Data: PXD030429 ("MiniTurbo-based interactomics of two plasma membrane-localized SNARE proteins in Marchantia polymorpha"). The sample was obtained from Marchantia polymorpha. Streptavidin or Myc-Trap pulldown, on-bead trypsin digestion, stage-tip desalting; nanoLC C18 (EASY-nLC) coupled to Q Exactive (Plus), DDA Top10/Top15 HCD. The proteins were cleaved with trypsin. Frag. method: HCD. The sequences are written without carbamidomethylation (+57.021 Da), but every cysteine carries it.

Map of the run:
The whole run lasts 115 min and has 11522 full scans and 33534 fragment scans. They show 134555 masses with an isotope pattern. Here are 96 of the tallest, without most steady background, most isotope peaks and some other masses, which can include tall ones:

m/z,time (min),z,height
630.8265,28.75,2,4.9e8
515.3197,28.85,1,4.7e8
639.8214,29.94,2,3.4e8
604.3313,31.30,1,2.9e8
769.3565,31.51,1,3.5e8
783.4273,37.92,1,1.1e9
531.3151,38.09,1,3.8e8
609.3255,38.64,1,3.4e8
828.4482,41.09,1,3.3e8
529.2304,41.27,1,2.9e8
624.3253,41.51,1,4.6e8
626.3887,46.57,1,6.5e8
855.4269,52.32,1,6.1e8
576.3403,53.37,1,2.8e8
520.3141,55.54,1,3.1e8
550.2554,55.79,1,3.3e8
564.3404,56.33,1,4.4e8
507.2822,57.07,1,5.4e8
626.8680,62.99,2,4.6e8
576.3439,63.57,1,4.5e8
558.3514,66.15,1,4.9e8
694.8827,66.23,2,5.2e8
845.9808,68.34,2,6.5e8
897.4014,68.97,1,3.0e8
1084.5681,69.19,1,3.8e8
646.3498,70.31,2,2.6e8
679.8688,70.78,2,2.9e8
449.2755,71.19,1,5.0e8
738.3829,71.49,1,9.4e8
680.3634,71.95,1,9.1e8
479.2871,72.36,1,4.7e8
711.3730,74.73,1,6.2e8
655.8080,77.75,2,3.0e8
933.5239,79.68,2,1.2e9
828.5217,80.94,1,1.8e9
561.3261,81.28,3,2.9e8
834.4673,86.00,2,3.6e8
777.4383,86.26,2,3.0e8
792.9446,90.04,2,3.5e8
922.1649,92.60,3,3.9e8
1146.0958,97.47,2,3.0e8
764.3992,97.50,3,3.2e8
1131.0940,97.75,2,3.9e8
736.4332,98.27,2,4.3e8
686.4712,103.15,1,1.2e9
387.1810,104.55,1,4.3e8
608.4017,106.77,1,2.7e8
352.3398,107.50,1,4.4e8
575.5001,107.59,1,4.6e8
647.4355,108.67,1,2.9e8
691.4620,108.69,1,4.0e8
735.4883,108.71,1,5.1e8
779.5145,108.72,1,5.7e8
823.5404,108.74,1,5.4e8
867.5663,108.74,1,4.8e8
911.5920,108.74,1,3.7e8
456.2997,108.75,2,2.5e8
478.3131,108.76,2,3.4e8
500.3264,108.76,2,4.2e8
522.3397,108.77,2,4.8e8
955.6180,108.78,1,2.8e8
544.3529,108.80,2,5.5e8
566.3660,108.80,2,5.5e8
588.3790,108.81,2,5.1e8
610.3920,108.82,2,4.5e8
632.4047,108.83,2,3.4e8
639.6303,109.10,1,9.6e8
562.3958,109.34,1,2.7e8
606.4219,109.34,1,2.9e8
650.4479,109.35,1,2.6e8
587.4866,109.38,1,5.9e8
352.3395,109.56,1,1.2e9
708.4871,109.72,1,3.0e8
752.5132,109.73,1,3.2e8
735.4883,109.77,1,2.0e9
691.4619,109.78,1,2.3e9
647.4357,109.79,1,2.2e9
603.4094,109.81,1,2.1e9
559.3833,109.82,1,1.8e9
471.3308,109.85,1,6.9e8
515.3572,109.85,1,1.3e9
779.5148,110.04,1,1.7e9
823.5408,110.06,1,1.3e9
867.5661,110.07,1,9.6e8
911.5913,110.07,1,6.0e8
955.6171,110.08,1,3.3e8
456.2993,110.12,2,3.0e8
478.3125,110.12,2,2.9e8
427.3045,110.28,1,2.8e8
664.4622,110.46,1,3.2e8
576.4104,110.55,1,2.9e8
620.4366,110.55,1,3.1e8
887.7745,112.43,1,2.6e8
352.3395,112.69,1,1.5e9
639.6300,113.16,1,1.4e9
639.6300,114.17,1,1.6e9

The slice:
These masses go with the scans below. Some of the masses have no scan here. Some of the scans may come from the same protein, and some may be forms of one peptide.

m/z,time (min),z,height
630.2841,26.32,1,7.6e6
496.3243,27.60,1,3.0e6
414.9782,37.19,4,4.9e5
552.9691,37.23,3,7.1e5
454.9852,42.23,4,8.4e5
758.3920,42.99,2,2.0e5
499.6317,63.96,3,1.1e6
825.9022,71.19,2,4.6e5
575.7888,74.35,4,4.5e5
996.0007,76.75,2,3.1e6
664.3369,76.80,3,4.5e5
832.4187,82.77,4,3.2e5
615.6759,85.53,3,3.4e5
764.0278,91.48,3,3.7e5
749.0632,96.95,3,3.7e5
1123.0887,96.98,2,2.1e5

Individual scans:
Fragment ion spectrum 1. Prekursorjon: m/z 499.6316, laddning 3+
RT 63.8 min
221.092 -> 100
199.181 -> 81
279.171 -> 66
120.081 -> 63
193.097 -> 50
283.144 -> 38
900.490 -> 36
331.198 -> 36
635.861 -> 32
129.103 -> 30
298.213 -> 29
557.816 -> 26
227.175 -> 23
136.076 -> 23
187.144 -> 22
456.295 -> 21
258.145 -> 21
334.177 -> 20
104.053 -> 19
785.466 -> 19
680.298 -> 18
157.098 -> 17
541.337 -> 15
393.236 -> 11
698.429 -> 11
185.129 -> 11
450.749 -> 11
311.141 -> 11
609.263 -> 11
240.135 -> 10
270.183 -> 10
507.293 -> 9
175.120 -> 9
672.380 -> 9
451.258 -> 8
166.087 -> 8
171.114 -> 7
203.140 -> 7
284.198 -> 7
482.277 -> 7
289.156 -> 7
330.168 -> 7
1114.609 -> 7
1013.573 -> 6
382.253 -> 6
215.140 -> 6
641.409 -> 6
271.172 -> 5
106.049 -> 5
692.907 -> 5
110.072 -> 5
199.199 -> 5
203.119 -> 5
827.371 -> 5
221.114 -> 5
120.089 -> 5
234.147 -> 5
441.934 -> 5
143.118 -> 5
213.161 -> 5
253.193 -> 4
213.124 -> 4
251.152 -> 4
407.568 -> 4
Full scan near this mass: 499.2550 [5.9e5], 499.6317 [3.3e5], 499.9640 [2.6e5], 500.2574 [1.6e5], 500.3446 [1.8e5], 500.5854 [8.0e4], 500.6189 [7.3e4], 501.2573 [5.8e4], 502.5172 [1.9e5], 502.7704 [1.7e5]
Assigned peaks: {"199.181": "a2", "900.490": "y9", "635.861": "y13^2", "557.816": "y11^2", "227.175": "b2", "456.295": "y4", "258.145": "int. GVT", "785.466": "y8", "393.236": "y8^2", "698.429": "y7", "450.749": "y9^2", "240.135": "int. GVT-H2O", "270.183": "int. IGV", "507.293": "y10^2", "175.120": "y1", "284.198": "b3", "330.168": "int. TID", "1013.573": "y10", "641.409": "y6"}
Proposed peptide: IIGVTIDSGGKPALR
Estimated probability: 99%
From: Glycine cleavage system P protein (AXG93_1062s1130, A0A176W5Y8)
Looks chimeric with: HIEDNAFMPLPSK/3 at m/z 500.25, with y2 234.147, b2 251.152, y3 331.198, y5 541.337, b5 609.263, y6 672.380, b6 680.298, b7 827.371

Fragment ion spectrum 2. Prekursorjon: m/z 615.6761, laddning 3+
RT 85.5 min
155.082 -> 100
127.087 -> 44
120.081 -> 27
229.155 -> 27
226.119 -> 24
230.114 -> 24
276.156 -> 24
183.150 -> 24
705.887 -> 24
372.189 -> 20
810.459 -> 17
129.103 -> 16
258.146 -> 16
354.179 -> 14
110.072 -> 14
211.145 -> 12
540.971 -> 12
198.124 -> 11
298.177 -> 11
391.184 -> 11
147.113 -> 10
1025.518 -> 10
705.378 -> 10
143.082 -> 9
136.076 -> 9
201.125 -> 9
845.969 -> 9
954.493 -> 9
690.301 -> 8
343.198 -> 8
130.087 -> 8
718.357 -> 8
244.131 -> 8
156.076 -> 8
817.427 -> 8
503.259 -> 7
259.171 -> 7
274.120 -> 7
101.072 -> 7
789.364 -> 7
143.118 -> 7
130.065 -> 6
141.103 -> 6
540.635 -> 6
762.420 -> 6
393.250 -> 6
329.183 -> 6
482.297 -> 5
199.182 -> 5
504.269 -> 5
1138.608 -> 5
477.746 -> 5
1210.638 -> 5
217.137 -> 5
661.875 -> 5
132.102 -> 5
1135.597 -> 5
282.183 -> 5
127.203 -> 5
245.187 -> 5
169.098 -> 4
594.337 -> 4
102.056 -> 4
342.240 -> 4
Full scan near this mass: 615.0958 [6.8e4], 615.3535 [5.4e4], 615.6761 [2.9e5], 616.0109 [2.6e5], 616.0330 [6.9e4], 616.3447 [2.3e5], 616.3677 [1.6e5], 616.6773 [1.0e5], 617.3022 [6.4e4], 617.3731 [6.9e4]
Assigned peaks: {"155.082": "b2", "127.087": "a2", "226.119": "b3", "276.156": "y2", "183.150": "int. PL-CO", "810.459": "y15^2", "129.103": "y1-H2O", "258.146": "y2-H2O", "110.072": "H immonium", "211.145": "int. PL", "198.124": "a3", "298.177": "int. PLS", "391.184": "y3", "147.113": "y1", "1025.518": "y9", "705.378": "y13^2", "201.125": "int. LS", "845.969": "y16^2", "954.493": "y8", "130.087": "y1-NH3", "718.357": "y6", "817.427": "y7", "141.103": "int. PA-CO", "482.297": "int. PLSLA", "504.269": "y4", "1138.608": "y10", "477.746": "y8^2", "661.875": "y12^2", "282.183": "int. APL", "169.098": "int. PA", "102.056": "E immonium"}
Proposed peptide: GPAPLSLALAHVDVIDEK
Estimated probability: 99%
From: plastoquinol--plastocyanin reductase (AXG93_3384s1660, A0A176WH77)

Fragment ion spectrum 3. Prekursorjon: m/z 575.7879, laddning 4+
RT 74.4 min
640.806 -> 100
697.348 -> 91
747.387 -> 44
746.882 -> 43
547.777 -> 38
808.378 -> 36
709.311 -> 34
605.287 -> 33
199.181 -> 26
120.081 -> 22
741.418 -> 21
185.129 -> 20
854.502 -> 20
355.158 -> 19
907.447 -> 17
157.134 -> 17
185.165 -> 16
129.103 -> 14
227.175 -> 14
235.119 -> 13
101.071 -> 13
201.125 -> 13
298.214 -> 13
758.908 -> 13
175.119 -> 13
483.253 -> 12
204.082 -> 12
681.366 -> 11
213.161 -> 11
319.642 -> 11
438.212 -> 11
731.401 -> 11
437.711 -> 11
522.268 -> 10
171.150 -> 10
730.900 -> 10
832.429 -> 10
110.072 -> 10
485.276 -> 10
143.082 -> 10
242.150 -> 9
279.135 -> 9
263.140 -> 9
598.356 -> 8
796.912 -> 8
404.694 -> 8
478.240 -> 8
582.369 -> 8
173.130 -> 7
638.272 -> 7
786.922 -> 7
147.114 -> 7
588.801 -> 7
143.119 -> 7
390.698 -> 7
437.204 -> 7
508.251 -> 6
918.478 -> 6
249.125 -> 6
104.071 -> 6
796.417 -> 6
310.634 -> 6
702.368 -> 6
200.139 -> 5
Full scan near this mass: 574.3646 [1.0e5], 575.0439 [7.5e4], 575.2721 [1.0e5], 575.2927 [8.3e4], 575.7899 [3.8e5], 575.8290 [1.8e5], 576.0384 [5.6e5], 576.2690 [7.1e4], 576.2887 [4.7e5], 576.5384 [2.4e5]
Assigned peaks: {"640.806": "y10^2", "697.348": "y11^2", "747.387": "y12^2 isotope", "746.882": "y12^2", "547.777": "y8^2", "808.378": "b8", "709.311": "b7", "605.287": "y9^2", "185.129": "int. LA", "355.158": "b7^2", "907.447": "b9", "157.134": "int. LA-CO", "185.165": "int. VL-CO", "235.119": "int. PH", "175.119": "y1", "483.253": "y7^2", "204.082": "a2", "213.161": "int. VL", "319.642": "b6^2", "522.268": "y4", "110.072": "H immonium", "143.082": "int. AA", "242.150": "int. AAV", "796.912": "y13^2 isotope", "404.694": "b8^2", "478.240": "int. PHTAA", "638.272": "b6", "796.417": "y13^2", "310.634": "b6-H2O^2"}
Proposed peptide: CAPHTAAVVLADEWTRPYSR
Estimated probability: 99%
From: Glycine cleavage system P protein (AXG93_1062s1130, A0A176W5Y8)

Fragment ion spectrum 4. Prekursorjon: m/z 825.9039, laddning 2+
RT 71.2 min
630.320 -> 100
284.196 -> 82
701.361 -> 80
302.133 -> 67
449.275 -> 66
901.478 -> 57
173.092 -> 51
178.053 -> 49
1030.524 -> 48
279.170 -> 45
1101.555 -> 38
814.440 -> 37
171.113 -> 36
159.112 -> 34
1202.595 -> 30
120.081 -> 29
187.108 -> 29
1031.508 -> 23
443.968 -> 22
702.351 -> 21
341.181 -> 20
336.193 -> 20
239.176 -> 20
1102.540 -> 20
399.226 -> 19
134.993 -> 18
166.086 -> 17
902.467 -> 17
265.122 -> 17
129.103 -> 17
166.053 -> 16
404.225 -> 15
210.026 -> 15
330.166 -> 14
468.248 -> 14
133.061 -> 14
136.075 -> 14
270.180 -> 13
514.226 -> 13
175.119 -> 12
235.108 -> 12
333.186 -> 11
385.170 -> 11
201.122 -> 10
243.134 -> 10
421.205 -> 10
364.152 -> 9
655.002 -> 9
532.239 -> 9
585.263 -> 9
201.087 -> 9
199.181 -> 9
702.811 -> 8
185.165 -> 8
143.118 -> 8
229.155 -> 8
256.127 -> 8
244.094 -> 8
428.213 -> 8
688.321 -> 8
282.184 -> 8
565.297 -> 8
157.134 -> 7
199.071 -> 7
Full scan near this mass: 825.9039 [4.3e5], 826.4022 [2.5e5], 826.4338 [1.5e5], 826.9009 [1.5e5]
Assigned peaks: {"630.320": "y6", "701.361": "y7", "302.133": "b3", "901.478": "y9", "173.092": "int. TA", "1030.524": "y10", "1101.555": "y11", "814.440": "y8", "159.112": "a2", "1202.595": "y12", "120.081": "F immonium", "187.108": "b2", "404.225": "y4", "330.166": "int. ESL", "175.119": "y1", "333.186": "y3", "201.122": "int. SL", "364.152": "int. DFT", "532.239": "b5-H2O", "201.087": "int. AE"}
Proposed peptide: SVDFTAESLAPEAASR
Estimated probability: 99%
From: Glycine cleavage system P protein (AXG93_1062s1130, A0A176W5Y8)

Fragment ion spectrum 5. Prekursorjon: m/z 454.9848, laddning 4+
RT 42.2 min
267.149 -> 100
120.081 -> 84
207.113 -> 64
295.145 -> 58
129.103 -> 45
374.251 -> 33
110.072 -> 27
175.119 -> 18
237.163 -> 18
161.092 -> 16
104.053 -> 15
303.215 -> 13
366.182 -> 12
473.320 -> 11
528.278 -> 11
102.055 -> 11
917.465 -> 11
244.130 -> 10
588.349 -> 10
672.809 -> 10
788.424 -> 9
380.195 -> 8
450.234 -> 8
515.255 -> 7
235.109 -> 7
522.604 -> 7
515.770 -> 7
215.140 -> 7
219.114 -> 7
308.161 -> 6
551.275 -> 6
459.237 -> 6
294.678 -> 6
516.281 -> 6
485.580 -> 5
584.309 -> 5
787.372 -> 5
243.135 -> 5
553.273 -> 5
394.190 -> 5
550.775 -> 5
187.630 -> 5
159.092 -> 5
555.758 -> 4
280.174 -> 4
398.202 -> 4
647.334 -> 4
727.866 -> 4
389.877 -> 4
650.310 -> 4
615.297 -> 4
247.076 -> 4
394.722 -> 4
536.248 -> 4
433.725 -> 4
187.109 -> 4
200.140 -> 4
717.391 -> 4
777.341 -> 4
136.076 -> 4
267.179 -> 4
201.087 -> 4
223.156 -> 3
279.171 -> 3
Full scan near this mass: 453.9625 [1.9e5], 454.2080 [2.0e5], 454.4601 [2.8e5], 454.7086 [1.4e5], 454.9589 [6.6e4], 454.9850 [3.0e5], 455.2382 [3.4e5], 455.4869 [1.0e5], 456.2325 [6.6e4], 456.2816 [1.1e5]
Assigned peaks: {"120.081": "F immonium", "207.113": "a2", "374.251": "y3", "110.072": "H immonium", "175.119": "y1", "237.163": "y4^2", "303.215": "y2", "473.320": "y4", "528.278": "y14^3", "102.055": "E immonium", "917.465": "y8", "244.130": "int. KD", "588.349": "y5", "672.809": "b12^2", "788.424": "y7", "380.195": "int. HIE", "450.234": "y8-H2O^2", "515.255": "b9^2", "235.109": "b2", "215.140": "int. IE-CO", "551.275": "b10^2 isotope", "459.237": "y8^2", "294.678": "y5^2", "485.580": "y13^3", "584.309": "y10^2", "787.372": "b7", "243.135": "int. IE", "394.190": "b7^2", "550.775": "b10^2", "187.630": "y3^2", "727.866": "y13^2", "389.877": "y10^3", "650.310": "b6", "615.297": "b11^2", "394.722": "y7^2", "200.140": "int. AK", "717.391": "y6", "201.087": "int. EA"}
Proposed peptide: SFKDTAHIEAEDVAKR
Estimated probability: 99%
From: Glycine cleavage system P protein (AXG93_1062s1130, A0A176W5Y8)

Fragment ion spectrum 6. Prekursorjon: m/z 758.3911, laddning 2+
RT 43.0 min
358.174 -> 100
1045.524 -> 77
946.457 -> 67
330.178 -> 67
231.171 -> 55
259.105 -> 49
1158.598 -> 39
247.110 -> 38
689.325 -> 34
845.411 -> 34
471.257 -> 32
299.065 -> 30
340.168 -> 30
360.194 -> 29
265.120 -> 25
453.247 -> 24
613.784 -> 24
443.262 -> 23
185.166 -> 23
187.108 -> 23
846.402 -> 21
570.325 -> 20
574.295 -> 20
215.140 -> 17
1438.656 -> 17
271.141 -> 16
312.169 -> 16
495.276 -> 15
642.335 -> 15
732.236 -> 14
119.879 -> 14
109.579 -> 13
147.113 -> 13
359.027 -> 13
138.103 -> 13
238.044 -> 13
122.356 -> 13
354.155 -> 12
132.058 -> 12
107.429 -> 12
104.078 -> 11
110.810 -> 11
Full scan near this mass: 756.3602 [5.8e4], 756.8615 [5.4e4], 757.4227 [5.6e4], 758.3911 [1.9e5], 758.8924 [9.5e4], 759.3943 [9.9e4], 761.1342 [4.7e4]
Assigned peaks: {"358.174": "b5", "1045.524": "y12", "946.457": "y11", "330.178": "a5", "259.105": "b4", "1158.598": "y13", "689.325": "y8", "845.411": "y10", "471.257": "b6", "453.247": "b6-H2O", "443.262": "a6", "570.325": "b7", "574.295": "y7", "271.141": "int. GGGV", "147.113": "y1"}
Proposed peptide: SGGGVIVTGVDGGGNAAK
Estimated probability: 90%
From: Rubredoxin-like domain-containing protein (AXG93_1793s1390, A0A176WIP9)

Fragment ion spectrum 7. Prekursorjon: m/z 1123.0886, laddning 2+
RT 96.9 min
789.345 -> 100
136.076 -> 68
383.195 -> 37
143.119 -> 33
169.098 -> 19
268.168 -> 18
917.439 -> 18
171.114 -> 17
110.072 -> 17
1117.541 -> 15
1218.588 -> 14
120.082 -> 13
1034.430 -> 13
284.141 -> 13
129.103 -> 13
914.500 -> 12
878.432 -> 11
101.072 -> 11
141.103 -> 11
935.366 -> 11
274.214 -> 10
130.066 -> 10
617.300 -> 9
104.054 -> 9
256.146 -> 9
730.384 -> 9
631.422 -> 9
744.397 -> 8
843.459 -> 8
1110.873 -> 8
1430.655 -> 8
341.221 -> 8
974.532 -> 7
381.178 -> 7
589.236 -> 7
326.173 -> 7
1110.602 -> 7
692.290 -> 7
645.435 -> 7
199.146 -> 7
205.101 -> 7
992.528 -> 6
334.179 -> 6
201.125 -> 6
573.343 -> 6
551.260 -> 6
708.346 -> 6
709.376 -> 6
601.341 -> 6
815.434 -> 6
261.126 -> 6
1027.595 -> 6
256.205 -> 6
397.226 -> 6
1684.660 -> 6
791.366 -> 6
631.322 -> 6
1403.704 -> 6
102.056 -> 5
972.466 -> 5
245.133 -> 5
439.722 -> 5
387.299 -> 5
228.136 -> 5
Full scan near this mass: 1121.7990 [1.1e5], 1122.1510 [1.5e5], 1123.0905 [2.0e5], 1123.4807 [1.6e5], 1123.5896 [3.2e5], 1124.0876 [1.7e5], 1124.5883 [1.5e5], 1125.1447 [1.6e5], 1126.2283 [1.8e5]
Assigned peaks: {"789.345": "y8", "917.439": "y9", "1117.541": "y11", "1218.588": "y12", "120.082": "F immonium", "914.500": "b9", "617.300": "b6", "104.054": "M immonium", "730.384": "b7", "843.459": "b8", "381.178": "int. PPGE", "1110.602": "b11-H2O", "692.290": "y7", "199.146": "b2", "992.528": "b19^2", "1027.595": "b10", "102.056": "E immonium"}
Proposed peptide: VVMATDLLALTSLKPPGEFGAD
Estimated probability: 99%
From: Glycine cleavage system P protein (AXG93_1062s1130, A0A176W5Y8)

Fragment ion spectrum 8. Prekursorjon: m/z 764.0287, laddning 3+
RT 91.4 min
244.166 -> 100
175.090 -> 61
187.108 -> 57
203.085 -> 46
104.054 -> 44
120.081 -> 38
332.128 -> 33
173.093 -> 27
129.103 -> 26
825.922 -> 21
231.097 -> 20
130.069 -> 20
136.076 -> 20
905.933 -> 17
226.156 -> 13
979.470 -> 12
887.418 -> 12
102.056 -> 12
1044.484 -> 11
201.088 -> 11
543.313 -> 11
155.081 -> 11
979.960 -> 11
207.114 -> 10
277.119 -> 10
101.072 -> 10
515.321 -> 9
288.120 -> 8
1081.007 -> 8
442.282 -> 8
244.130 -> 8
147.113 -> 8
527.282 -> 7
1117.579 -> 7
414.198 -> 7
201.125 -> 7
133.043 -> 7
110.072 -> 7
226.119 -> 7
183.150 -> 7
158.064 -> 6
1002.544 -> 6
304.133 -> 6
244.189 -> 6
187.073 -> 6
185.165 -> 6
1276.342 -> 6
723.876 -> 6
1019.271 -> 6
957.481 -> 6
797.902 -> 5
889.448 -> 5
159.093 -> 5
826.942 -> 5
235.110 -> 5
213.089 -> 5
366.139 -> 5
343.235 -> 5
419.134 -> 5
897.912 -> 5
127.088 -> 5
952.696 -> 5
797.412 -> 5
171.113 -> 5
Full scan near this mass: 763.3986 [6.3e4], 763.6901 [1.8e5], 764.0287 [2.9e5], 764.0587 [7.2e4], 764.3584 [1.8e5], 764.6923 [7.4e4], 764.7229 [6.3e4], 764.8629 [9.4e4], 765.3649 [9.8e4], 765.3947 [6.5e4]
Assigned peaks: {"244.166": "y2", "175.090": "a2", "203.085": "b2", "104.054": "M immonium", "120.081": "F immonium", "332.128": "b3", "173.093": "int. AT", "129.103": "y1-H2O", "825.922": "y15^2", "231.097": "int. ET", "905.933": "y16^2", "226.156": "y2-H2O", "979.470": "y17^2", "102.056": "E immonium", "201.088": "int. AE", "155.081": "int. AT-H2O", "277.119": "int. EF", "515.321": "y5", "288.120": "int. DAT", "244.130": "int. DK", "147.113": "y1", "1117.579": "y10", "201.125": "int. TV", "133.043": "C(cam) immonium", "304.133": "a3", "187.073": "int. DA", "723.876": "y13^2", "213.089": "int. ET-H2O", "343.235": "y3", "797.412": "y14^2"}
Proposed peptide: MAEFCGFETVDKMIDATVPK with an M+1 precursor
Estimated probability: 99%
From: Glycine cleavage system P protein (AXG93_1062s1130, A0A176W5Y8)

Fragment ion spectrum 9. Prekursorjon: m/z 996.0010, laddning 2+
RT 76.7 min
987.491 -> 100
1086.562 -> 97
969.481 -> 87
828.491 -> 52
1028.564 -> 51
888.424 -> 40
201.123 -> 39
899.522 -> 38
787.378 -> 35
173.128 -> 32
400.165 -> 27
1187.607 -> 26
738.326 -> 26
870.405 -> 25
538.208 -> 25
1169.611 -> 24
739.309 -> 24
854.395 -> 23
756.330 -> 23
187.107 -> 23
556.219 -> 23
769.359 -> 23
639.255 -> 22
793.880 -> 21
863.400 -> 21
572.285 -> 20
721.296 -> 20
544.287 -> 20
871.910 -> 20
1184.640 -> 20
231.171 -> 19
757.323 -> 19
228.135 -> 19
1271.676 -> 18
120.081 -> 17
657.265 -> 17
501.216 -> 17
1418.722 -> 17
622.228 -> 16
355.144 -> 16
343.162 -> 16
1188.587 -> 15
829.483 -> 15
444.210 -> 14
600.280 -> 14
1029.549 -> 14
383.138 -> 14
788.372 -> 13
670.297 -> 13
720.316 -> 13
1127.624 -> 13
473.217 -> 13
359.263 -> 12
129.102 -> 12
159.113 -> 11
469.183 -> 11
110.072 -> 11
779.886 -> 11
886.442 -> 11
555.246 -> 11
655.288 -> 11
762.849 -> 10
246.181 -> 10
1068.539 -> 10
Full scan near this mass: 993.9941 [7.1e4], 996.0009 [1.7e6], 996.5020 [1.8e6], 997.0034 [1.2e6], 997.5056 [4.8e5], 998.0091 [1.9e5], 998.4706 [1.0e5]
Assigned peaks: {"987.491": "precursor-NH3^2", "828.491": "y8", "1028.564": "y10", "899.522": "y9", "556.219": "b5-NH3", "1184.640": "y12", "228.135": "b2", "1271.676": "y13", "120.081": "F immonium", "343.162": "b3", "444.210": "b4", "720.316": "b6", "1127.624": "y11", "359.263": "y3", "129.102": "y1-H2O", "555.246": "b5-H2O", "246.181": "y2"}
Proposed peptide: LNDTEFSGVEAPASDVIVK
Estimated probability: 99%
From: CRAL-TRIO domain-containing protein (AXG93_1838s1060, A0A176WI20)

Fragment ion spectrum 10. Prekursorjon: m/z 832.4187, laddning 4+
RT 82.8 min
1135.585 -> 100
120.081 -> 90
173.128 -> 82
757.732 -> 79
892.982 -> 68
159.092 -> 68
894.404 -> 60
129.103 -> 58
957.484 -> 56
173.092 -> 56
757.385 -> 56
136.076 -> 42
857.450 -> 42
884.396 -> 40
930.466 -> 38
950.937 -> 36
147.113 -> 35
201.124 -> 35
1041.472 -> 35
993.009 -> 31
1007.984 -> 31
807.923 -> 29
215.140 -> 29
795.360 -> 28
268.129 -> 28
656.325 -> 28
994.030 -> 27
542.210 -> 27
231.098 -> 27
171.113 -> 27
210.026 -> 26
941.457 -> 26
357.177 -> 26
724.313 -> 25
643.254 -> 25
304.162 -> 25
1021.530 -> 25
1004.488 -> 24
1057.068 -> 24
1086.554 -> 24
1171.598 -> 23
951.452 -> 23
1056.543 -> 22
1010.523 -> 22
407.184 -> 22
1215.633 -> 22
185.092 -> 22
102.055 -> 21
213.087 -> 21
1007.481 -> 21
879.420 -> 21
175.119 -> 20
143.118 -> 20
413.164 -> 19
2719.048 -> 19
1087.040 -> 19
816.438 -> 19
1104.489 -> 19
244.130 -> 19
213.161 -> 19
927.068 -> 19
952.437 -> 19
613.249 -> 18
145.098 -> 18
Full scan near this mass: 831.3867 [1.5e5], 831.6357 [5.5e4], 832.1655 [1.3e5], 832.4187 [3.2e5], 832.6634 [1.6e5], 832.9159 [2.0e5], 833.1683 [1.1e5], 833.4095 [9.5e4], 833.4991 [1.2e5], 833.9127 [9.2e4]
Assigned peaks: {"1135.585": "y23^2", "892.982": "y18^2", "129.103": "y1-H2O", "957.484": "y19^2", "173.092": "b2", "757.385": "y23^3", "857.450": "y17^2", "147.113": "y1", "993.009": "y20^2", "807.923": "y16^2", "357.177": "int. APST", "643.254": "int. PDAEET", "102.055": "E immonium", "413.164": "int. PDAE", "1087.040": "y22^2", "145.098": "a2"}
Proposed peptide: ATPDAEETVAAPSTAEAVVAEAVRADGGDKEAVK with an M+1 precursor
Estimated probability: 90%
From: CRAL-TRIO domain-containing protein (AXG93_1838s1060, A0A176WI20)

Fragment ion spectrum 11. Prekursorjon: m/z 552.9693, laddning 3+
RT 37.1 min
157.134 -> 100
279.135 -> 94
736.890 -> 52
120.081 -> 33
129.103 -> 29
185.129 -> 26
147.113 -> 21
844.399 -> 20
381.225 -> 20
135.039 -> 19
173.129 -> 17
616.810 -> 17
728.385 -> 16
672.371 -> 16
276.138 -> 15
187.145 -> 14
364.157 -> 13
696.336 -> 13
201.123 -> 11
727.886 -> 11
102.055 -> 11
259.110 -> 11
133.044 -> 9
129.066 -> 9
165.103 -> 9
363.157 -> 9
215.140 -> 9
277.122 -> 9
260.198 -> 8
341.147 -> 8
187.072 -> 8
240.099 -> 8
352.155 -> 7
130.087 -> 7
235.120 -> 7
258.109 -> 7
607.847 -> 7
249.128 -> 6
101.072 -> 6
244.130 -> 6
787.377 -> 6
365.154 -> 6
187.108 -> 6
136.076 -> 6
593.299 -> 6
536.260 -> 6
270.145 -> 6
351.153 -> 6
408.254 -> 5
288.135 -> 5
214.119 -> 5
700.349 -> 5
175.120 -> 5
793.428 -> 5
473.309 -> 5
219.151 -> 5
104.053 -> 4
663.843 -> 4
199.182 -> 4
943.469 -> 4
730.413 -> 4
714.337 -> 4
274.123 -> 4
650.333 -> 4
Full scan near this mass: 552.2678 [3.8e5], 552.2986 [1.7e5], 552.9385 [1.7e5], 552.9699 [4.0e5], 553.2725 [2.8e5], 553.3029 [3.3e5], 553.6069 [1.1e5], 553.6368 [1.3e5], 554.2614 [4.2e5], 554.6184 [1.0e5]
Assigned peaks: {"157.134": "a2", "736.890": "y13^2", "129.103": "y1-H2O", "185.129": "b2", "147.113": "y1", "728.385": "y13-H2O^2 isotope", "672.371": "y12^2", "727.886": "y13-H2O^2", "102.055": "E immonium", "260.198": "y2", "130.087": "y1-NH3", "607.847": "y11^2", "408.254": "y7^2", "793.428": "y14^2", "473.309": "y4"}
Proposed peptide: AIEEGRADDKVNVLK
Estimated probability: 99%
From: Glycine cleavage system P protein (AXG93_1062s1130, A0A176W5Y8)
Looks chimeric with: QQTVAGEVGSSTMPHK/3 at m/z 552.94, with y3 381.225, y6 700.349, y7 787.377, y8 844.399, y9 943.469

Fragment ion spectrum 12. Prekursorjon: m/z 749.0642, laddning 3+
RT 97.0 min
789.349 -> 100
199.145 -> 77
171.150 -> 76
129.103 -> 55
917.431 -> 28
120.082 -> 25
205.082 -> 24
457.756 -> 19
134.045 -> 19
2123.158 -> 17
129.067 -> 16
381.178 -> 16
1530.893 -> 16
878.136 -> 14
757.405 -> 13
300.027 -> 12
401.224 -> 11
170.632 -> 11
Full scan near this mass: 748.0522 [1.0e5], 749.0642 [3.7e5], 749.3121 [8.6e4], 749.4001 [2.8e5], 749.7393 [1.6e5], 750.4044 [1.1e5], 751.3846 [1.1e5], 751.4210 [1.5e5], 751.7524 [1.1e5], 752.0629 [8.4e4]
Same neutral mass as scan 7, at another charge and at about the same time. The peaks in common include that scan's b2, y8 and y9.
Assigned peaks: {"789.349": "y8", "199.145": "b2", "171.150": "a2", "917.431": "y9", "120.082": "F immonium", "205.082": "y2", "134.045": "y1", "129.067": "int. GA", "381.178": "int. PPGE", "401.224": "b4"}
Proposed peptide: VVMATDLLALTSLKPPGEFGAD
Estimated probability: 90%
From: Glycine cleavage system P protein (AXG93_1062s1130, A0A176W5Y8)

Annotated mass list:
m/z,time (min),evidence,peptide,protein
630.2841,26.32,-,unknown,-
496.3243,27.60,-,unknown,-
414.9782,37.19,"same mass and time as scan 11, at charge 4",AIEEGRADDKVNVLK,Glycine cleavage system P protein (A0A176W5Y8)
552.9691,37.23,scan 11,AIEEGRADDKVNVLK,Glycine cleavage system P protein (A0A176W5Y8)
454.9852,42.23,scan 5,SFKDTAHIEAEDVAKR,Glycine cleavage system P protein (A0A176W5Y8)
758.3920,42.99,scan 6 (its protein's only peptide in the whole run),SGGGVIVTGVDGGGNAAK,Rubredoxin-like domain-containing protein (A0A176WIP9) (rests on one peptide)
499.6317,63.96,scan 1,IIGVTIDSGGKPALR,Glycine cleavage system P protein (A0A176W5Y8)
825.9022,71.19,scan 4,SVDFTAESLAPEAASR,Glycine cleavage system P protein (A0A176W5Y8)
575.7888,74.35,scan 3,CAPHTAAVVLADEWTRPYSR,Glycine cleavage system P protein (A0A176W5Y8)
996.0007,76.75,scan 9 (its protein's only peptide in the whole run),LNDTEFSGVEAPASDVIVK,CRAL-TRIO domain-containing protein (A0A176WI20) (rests on one peptide)
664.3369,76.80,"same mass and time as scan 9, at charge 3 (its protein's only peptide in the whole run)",LNDTEFSGVEAPASDVIVK,CRAL-TRIO domain-containing protein (A0A176WI20) (rests on one peptide)
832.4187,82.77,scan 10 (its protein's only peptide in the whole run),ATPDAEETVAAPSTAEAVVAEAVRADGGDKEAVK with an M+1 precursor,CRAL-TRIO domain-containing protein (A0A176WI20) (rests on one peptide)
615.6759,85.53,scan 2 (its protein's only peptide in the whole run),GPAPLSLALAHVDVIDEK,plastoquinol--plastocyanin reductase (A0A176WH77) (rests on one peptide)
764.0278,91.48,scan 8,MAEFCGFETVDKMIDATVPK with an M+1 precursor,Glycine cleavage system P protein (A0A176W5Y8)
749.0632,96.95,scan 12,VVMATDLLALTSLKPPGEFGAD,Glycine cleavage system P protein (A0A176W5Y8)
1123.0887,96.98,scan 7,VVMATDLLALTSLKPPGEFGAD,Glycine cleavage system P protein (A0A176W5Y8)

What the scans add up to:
- Scans 1, 3, 4, 5, 7, 8, 11 and 12: 7 peptides of Glycine cleavage system P protein (AXG93_1062s1130, A0A176W5Y8). These scans cover residues 98-117, 314-335, 372-386, 519-534, 898-913 and 961-995 of its 1043 residues.
- Scans 9 and 10: 2 peptides of CRAL-TRIO domain-containing protein (AXG93_1838s1060, A0A176WI20). These scans cover residues 2-35 and 543-561 of its 666 residues.